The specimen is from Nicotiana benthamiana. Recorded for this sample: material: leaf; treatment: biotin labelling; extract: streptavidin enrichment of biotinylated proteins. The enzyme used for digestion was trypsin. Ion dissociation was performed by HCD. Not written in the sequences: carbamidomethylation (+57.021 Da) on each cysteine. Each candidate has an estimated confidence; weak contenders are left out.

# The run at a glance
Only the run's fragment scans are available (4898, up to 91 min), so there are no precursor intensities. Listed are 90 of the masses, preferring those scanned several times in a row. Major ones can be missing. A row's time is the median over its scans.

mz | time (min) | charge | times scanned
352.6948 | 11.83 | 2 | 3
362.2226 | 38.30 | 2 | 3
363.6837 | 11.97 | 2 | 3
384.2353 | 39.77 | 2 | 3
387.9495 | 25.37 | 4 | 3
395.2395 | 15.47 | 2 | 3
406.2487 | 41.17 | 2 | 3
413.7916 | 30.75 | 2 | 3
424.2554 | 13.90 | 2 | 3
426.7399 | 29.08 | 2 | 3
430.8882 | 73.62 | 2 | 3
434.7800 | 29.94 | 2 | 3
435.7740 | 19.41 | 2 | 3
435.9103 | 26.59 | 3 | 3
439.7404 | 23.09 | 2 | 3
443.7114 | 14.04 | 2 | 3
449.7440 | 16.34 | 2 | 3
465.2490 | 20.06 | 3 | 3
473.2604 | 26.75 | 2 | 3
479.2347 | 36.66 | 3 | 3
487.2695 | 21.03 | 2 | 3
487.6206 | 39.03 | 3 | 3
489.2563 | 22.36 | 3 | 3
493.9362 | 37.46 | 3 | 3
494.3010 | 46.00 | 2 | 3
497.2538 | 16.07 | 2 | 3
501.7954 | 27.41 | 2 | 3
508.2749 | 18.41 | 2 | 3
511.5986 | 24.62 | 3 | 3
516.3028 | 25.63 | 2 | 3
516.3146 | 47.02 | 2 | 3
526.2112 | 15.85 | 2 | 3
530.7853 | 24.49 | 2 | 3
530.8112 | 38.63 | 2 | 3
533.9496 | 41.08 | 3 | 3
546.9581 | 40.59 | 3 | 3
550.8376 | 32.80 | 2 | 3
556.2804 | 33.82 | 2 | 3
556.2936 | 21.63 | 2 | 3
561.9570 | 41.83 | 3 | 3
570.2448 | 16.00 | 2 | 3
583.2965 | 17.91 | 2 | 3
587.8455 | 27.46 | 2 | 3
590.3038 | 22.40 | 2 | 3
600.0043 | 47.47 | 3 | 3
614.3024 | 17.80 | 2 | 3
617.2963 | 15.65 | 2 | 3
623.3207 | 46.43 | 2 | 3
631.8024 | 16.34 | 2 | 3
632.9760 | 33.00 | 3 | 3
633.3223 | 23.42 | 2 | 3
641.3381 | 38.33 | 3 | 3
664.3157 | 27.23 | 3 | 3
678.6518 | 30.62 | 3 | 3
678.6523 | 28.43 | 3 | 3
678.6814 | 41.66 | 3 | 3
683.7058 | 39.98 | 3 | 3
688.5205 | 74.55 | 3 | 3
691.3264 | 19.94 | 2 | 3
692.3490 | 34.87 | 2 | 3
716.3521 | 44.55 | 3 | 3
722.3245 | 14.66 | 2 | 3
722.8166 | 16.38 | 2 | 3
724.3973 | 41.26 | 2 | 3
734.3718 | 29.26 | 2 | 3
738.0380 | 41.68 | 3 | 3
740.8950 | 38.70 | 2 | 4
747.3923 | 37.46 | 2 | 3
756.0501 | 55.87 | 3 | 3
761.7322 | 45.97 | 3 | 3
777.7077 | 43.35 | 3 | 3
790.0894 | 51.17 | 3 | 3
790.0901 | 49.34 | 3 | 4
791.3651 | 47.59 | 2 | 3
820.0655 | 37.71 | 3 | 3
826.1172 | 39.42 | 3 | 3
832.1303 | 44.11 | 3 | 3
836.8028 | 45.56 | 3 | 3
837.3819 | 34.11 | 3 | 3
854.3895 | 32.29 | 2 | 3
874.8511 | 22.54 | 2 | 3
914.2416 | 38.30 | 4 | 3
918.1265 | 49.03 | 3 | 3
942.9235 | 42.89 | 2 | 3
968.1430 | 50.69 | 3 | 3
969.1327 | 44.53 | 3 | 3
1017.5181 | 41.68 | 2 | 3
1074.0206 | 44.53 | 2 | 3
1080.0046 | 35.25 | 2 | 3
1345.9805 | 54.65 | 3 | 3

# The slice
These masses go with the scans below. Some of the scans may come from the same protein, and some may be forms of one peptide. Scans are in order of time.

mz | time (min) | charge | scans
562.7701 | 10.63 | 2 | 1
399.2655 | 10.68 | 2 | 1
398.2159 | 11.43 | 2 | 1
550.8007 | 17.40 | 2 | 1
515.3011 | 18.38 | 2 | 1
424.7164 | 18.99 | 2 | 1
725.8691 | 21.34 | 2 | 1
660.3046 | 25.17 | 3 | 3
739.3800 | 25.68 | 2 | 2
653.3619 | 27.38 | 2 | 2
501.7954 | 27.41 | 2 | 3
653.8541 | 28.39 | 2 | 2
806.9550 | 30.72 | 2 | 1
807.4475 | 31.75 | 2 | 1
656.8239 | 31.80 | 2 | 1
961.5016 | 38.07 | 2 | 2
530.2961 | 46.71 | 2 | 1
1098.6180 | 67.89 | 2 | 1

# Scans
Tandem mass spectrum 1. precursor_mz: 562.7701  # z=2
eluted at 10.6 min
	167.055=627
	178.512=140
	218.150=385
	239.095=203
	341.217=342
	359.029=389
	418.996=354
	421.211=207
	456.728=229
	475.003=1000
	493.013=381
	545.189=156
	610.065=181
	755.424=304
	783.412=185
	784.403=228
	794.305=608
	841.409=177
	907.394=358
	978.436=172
Candidate: (pyro)-QTAGSDHNIAK, 0.99
Source protein: RPM1-interacting protein 4-like isoform X1 (LOC104217282, A0A1U7VCK9, Nicotiana sylvestris)
What each peak is: 794.305 b8+, 218.150 y2+, 907.394 b9+, 456.728 y9++, 784.403 y7+, 421.211 y8++, 841.409 y8+, 978.436 b10+

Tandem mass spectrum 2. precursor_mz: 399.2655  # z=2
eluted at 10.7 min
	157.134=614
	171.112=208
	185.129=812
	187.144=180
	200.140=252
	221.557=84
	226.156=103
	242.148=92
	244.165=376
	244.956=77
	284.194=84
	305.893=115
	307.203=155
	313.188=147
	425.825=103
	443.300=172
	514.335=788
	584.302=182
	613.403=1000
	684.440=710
Candidate: AIVAAKPK, 0.98
Source protein: a variant or close relative of Histone H1-like (LOC104247469, A0A1U7YSJ5, Nicotiana sylvestris)
What each peak is: 613.403 y6+, 185.129 b2+, 514.335 y5+, 157.134 a2+, 244.165 y2+, 200.140 int AK, 171.112 int VA, 443.300 y4+, 307.203 y6++, 226.156 y2-H2O+, 242.148 int VAA, 284.194 b3+

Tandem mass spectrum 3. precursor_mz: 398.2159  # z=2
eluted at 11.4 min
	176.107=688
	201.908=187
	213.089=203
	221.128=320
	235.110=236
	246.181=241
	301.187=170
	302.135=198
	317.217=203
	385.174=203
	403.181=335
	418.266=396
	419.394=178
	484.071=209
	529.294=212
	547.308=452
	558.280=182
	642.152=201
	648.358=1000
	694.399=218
Candidate: FTETAVK, 0.99
Source protein: non-specific serine/threonine protein kinase (LOC104238881, A0A1U7XHZ6, Nicotiana sylvestris)
What each peak is: 648.358 y6+, 547.308 y5+, 418.266 y4+, 403.181 int TETA, 221.128 a2+, 246.181 y2+, 529.294 y5-H2O+, 317.217 y3+, 302.135 int ETA

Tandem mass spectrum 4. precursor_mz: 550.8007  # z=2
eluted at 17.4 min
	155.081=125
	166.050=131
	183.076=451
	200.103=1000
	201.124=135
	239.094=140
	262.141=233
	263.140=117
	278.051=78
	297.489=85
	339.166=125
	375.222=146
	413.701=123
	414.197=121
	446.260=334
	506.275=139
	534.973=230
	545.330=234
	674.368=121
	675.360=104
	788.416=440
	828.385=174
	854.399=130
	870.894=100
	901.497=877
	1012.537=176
Candidate: AQLNEVAIDK, 0.99
Source protein: Biotin carboxyl carrier protein of acetyl-CoA carboxylase (LOC104239501, A0A1U7XZP5, Nicotiana sylvestris)
What each peak is: 200.103 b2+, 901.497 y8+, 183.076 b2-NH3+, 788.416 y7+, 446.260 y4+, 545.330 y5+, 262.141 y2+, 1012.537 y9-NH3+, 375.222 y3+, 506.275 y9-H2O++, 674.368 y6+, 414.197 int NEVA

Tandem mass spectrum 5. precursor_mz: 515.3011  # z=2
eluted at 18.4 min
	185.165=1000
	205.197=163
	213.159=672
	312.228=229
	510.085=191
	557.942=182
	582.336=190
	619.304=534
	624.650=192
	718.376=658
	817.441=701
Candidate: VLVVGDSGVGK, 0.90
Source protein: Uncharacterized GTP-binding protein At5g64813 (LOC104228576, A0A1U7WXE5, Nicotiana sylvestris)
What each peak is: 185.165 a2+, 817.441 y9+, 213.159 b2+, 718.376 y8+, 619.304 y7+, 312.228 b3+

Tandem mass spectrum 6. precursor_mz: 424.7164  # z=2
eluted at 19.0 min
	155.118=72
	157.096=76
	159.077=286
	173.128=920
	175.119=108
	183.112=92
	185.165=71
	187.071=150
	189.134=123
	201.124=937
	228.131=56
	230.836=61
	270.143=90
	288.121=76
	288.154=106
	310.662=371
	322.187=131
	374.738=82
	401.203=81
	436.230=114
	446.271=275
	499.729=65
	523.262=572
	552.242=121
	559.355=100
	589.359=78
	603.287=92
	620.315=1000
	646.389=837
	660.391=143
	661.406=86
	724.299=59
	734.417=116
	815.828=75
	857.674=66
Candidate: DLPSNFR, 0.95
Source protein: Histone H1-like (LOC104228819, A0A1U7WI98, Nicotiana sylvestris)
What each peak is: 620.315 y5+, 201.124 a2+, 523.262 y4+, 310.662 y5++, 322.187 y2+, 436.230 y3+, 175.119 y1+, 603.287 y5-NH3+

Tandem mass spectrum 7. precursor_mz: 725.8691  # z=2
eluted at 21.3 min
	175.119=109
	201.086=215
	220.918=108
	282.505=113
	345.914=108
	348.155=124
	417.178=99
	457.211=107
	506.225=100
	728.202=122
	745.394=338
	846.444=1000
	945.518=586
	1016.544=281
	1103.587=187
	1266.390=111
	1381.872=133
Candidate: AEFSAVTGNTGAVAR, 0.99
Source protein: Vesicle-associated membrane protein 714 isoform X1 (LOC104237012, A0A1U7XR09, Nicotiana sylvestris)
What each peak is: 846.444 y9+, 945.518 y10+, 745.394 y8+, 1016.544 y11+, 201.086 b2+, 1103.587 y12+, 348.155 b3+, 175.119 y1+, 506.225 b5+, 417.178 b4-H2O+

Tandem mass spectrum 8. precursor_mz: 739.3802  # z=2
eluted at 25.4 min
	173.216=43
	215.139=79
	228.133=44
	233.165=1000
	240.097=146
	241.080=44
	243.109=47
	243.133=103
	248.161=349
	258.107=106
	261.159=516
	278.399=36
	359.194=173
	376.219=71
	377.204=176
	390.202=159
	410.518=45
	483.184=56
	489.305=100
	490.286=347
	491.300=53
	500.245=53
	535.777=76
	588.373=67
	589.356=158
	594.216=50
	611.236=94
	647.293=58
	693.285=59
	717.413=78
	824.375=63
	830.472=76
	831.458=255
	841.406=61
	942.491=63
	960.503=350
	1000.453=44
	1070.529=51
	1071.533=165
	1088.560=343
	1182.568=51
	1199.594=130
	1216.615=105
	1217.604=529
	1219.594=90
Candidate: FLEQQ(deam)NQVLETK, 0.98
What each peak is: 233.165 a2+, 1217.604 y10+, 261.159 b2+, 960.503 y8+, 248.161 y2+, 490.286 y4+, 1088.560 y9+, 831.458 y7+, 377.204 y3+, 359.194 y3-H2O+, 1071.533 y9-NH3+, 390.202 b3+, 589.356 y5+, 240.097 int EQ-H2O, 1199.594 y10-H2O+, 258.107 int EQ, 243.133 int LE, 215.139 int LE-CO, 717.413 y6+, 535.777 y9-H2O++, 942.491 y8-H2O+, 500.245 b4-H2O+, 243.109 int NQ, 228.133 int QV

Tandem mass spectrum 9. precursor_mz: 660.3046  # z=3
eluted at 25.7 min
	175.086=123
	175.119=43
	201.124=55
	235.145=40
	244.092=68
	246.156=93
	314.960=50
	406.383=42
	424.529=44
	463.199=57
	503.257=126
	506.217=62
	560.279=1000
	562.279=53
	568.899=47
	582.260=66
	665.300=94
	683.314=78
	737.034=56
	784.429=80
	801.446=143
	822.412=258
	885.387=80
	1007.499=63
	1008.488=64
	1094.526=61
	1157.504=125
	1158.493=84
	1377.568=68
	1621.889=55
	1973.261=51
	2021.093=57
Candidate: unassigned

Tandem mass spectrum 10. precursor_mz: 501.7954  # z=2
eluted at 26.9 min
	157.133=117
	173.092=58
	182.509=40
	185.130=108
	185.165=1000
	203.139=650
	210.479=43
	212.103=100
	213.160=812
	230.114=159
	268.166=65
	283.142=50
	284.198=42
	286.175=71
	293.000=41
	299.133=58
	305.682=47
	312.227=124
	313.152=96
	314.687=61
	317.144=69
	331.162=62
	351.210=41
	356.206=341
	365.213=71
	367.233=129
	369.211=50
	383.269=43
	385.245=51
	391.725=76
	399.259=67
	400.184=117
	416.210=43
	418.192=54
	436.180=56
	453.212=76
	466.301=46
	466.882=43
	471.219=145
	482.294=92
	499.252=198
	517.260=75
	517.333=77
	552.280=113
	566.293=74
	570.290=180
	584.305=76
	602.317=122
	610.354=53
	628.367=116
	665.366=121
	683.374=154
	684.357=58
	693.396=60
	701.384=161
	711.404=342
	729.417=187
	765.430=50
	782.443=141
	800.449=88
Candidate: LVVSTQTALA, 0.85
Source protein: Albumin (ALB, P02769, Bos taurus), a common contaminant
What each peak is: 185.165 a2+, 213.160 b2+, 203.139 y2+, 711.404 b7-H2O+, 729.417 b7+, 230.114 int TQ, 782.443 b8-H2O+, 312.227 b3+, 628.367 b6+, 185.130 y2-H2O+, 212.103 int TQ-H2O, 313.152 int TQT-H2O, 482.294 b5-H2O+, 800.449 b8+, 286.175 int VVS, 317.144 int STQ, 399.259 b4+, 268.166 int VVS-H2O, 331.162 int TQT, 299.133 int STQ-H2O, 173.092 int TA, 418.192 int STQT, 610.354 b6-H2O+

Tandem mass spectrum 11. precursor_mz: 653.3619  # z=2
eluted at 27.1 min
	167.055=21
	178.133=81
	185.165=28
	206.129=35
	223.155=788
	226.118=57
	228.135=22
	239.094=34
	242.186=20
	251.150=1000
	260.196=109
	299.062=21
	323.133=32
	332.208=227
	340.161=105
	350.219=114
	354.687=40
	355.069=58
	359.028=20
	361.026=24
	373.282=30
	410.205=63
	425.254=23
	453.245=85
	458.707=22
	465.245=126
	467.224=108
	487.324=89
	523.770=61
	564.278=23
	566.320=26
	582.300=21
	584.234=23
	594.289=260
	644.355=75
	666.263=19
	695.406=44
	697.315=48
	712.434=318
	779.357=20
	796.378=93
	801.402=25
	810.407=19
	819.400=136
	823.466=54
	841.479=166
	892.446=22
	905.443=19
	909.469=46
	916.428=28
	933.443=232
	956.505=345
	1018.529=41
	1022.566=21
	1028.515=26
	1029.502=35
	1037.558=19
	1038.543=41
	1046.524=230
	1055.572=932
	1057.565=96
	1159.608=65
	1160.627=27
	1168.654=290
Candidate: HLVDEPQNLIK, 0.99
Source protein: Albumin (ALB, P02769, Bos taurus), a common contaminant
What each peak is: 251.150 b2+, 1055.572 y9+, 223.155 a2+, 956.505 y8+, 712.434 y6+, 1168.654 y10+, 594.289 b5+, 933.443 b8+, 1046.524 b9+, 332.208 b3-H2O+, 841.479 y7+, 819.400 b7+, 465.245 b4+, 350.219 b3+, 260.196 y2+, 467.224 b8++, 340.161 int PQN, 487.324 y4+, 453.245 int PQNL, 644.355 precursor-H2O++, 1159.608 b10+, 410.205 b7++, 523.770 b9++, 226.118 int PQ, 823.466 y7-H2O+, 695.406 y6-NH3+, 1018.529 a9+, 1038.543 y9-NH3+, 1029.502 b9-NH3+, 373.282 y3+, 1028.515 b9-H2O+, 458.707 b8-NH3++, 228.135 int NL, 242.186 y2-H2O+, 905.443 a8+, 1037.558 y9-H2O+

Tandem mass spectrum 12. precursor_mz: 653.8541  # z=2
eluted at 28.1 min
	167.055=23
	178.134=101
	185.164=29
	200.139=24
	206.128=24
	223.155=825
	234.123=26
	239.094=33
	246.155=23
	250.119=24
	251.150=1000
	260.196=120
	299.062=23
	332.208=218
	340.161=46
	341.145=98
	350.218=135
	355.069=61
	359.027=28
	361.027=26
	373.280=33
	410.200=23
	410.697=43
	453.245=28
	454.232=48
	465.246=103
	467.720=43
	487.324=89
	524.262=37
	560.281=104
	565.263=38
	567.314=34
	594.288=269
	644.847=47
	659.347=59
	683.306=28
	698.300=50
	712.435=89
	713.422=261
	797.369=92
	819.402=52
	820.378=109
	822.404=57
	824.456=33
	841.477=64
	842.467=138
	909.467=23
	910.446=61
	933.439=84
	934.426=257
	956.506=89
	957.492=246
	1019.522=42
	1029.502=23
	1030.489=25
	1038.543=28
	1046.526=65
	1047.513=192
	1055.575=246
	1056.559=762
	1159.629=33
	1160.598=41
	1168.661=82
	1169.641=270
Compared with scan 11, this peptide measures about 0.98 Da heavier. Shared peaks include scan 11's b2+, b3+, b4+, b5+, y2+, y3+ and y4+. Shifted by that mass, divided by the ion's charge: that scan's b7+ to 820.378, b7++ to 410.697, b8+ to 934.426, b8++ to 467.720, b9+ to 1047.513.
Candidate: HLVDEPQ(deam)NLIK, 0.95
Source protein: Albumin (ALB, P02769, Bos taurus), a common contaminant
What each peak is: 251.150 b2+, 223.155 a2+, 1056.559 y9+, 1169.641 y10+, 594.288 b5+, 713.422 y6+, 934.426 b8+, 957.492 y8+, 332.208 b3-H2O+, 1047.513 b9+, 842.467 y7+, 350.218 b3+, 260.196 y2+, 820.378 b7+, 465.246 b4+, 341.145 int PQ(deam)N, 487.324 y4+, 454.232 int PQ(deam)NL, 644.847 precursor-H2O++, 410.697 b7++, 467.720 b8++, 1019.522 a9+, 1160.598 b10+, 524.262 b9++, 567.314 int PQ(deam)NLI, 373.280 y3+, 824.456 y7-H2O+, 1038.543 y9-H2O+, 1030.489 b9-NH3+, 1029.502 b9-H2O+

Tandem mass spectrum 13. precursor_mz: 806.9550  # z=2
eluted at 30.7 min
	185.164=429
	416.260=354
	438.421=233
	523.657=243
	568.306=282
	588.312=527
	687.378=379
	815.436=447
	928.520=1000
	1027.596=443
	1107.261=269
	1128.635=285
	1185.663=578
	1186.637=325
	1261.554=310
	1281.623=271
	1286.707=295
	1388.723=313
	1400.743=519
Candidate: IVNTGTVLQVGDGIAR, 0.99
Source protein: ATP synthase subunit alpha, chloroplastic (atpA, Q3C1H4, Nicotiana sylvestris)
What each peak is: 928.520 y9+, 1185.663 y12+, 588.312 y6+, 1400.743 y14+, 815.436 y8+, 1027.596 y10+, 185.164 a2+, 687.378 y7+, 416.260 y4+, 1286.707 y13+, 1128.635 y11+, 568.306 b6-H2O+

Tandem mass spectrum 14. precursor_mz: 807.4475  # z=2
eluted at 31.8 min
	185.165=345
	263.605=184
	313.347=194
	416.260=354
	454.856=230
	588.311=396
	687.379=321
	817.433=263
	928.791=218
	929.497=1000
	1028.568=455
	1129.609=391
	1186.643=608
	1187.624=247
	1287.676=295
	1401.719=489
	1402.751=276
Compared with scan 13, this peptide measures about 0.98 Da heavier. Recurring here: that scan's y4+, y6+ and y7+. Shifted by that mass: scan 13's y9+ to 929.497, y10+ to 1028.568, y11+ to 1129.609, y12+ to 1186.643, y13+ to 1287.676.
Candidate: IVNTGTVLQ(deam)VGDGIAR, 0.95
Source protein: ATP synthase subunit alpha, chloroplastic (atpA, Q3C1H4, Nicotiana sylvestris)
What each peak is: 929.497 y9+, 1186.643 y12+, 1401.719 y14+, 1028.568 y10+, 588.311 y6+, 1129.609 y11+, 416.260 y4+, 185.165 a2+, 687.379 y7+, 1287.676 y13+

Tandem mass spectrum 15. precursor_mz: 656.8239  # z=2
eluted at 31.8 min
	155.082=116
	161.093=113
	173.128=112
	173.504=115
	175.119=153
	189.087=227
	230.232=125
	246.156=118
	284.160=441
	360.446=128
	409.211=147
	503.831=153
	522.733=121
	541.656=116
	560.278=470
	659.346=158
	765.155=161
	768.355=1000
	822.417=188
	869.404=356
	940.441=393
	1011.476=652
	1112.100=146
Candidate: TSIAATPFDFDK, 0.99
Source protein: a variant or close relative of Acetyl-CoA carboxylase 1 (LOC107784654, A0AC58SC23, Nicotiana tabacum)
What each peak is: 768.355 y6+, 1011.476 y9+, 284.160 b3-H2O+, 940.441 y8+, 869.404 y7+, 189.087 b2+, 409.211 y3+, 161.093 a2+

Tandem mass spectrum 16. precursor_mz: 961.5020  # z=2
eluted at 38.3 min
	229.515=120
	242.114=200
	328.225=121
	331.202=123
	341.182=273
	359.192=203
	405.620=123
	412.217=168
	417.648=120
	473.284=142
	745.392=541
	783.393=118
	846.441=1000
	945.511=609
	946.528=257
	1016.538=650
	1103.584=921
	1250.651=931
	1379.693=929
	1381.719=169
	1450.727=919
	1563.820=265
Against scan 7, this peptide measures about 471.27 Da heavier. Shared peaks include that scan's y8+, y9+, y10+, y11+ and y12+.
Candidate: GTTVLAEFSAVTGNTGAVAR, 0.99
Source protein: Vesicle-associated membrane protein 714 isoform X1 (LOC104237012, A0A1U7XR09, Nicotiana sylvestris)
What each peak is: 846.441 y9+, 1250.651 y13+, 1379.693 y14+, 1103.584 y12+, 1450.727 y15+, 1016.538 y11+, 945.511 y10+, 745.392 y8+, 341.182 b4-H2O+, 1563.820 y16+, 359.192 b4+, 242.114 b3-H2O+, 473.284 y5+

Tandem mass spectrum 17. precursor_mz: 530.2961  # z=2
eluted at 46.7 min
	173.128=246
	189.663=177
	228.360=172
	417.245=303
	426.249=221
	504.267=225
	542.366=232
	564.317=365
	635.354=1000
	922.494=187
Candidate: (pyro)-QISIAFLER, 0.90
Source protein: a variant or close relative of Vesicle-associated membrane protein 722 (LOC104226719, A0A1U7WS50, Nicotiana sylvestris)
What each peak is: 635.354 y5+, 564.317 y4+, 417.245 y3+

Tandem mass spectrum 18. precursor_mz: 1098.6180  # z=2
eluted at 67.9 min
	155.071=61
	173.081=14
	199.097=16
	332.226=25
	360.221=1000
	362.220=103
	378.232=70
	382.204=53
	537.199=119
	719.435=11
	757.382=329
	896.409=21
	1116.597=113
Candidate: not identified

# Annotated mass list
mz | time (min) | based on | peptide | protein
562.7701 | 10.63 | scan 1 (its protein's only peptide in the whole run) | (pyro)-QTAGSDHNIAK | RPM1-interacting protein 4-like isoform X1 (A0A1U7VCK9) (rests on one peptide)
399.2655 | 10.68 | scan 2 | AIVAAKPK | a variant or close relative of Histone H1-like (A0A1U7YSJ5)
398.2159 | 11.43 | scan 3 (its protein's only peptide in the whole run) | FTETAVK | non-specific serine/threonine protein kinase (A0A1U7XHZ6) (rests on one peptide)
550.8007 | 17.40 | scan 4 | AQLNEVAIDK | Biotin carboxyl carrier protein of acetyl-CoA carboxylase (A0A1U7XZP5)
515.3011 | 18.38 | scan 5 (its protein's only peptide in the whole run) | VLVVGDSGVGK | Uncharacterized GTP-binding protein At5g64813 (A0A1U7WXE5) (rests on one peptide)
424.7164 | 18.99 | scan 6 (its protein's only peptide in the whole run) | DLPSNFR | Histone H1-like (A0A1U7WI98) (rests on one peptide)
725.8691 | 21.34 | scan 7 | AEFSAVTGNTGAVAR | Vesicle-associated membrane protein 714 isoform X1 (A0A1U7XR09)
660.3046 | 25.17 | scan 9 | unlabelled | -
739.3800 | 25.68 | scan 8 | FLEQQ(deam)NQVLETK | -
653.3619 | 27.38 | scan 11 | HLVDEPQNLIK | ALB of Bos taurus, a contaminant
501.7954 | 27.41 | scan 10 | LVVSTQTALA | ALB of Bos taurus, a contaminant
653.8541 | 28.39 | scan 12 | HLVDEPQ(deam)NLIK | ALB of Bos taurus, a contaminant
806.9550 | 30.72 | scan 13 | IVNTGTVLQVGDGIAR | atpA
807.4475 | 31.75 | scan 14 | IVNTGTVLQ(deam)VGDGIAR | atpA
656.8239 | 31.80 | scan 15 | TSIAATPFDFDK | a variant or close relative of Acetyl-CoA carboxylase 1 (A0AC58SC23)
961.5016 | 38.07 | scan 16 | GTTVLAEFSAVTGNTGAVAR | Vesicle-associated membrane protein 714 isoform X1 (A0A1U7XR09)
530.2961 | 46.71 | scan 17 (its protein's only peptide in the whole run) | (pyro)-QISIAFLER | a variant or close relative of Vesicle-associated membrane protein 722 (A0A1U7WS50) (rests on one peptide)
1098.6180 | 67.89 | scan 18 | unlabelled | -

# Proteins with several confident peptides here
- Scans 7 and 16: 2 peptides of Vesicle-associated membrane protein 714 isoform X1 (LOC104237012, A0A1U7XR09, Nicotiana sylvestris). These scans cover residues 11-30 of its 220 residues.
- Scans 10, 11 and 12: 2 peptides of Albumin (ALB, P02769, Bos taurus), a common contaminant. These scans cover residues 402-412 and 598-607 of its 607 residues.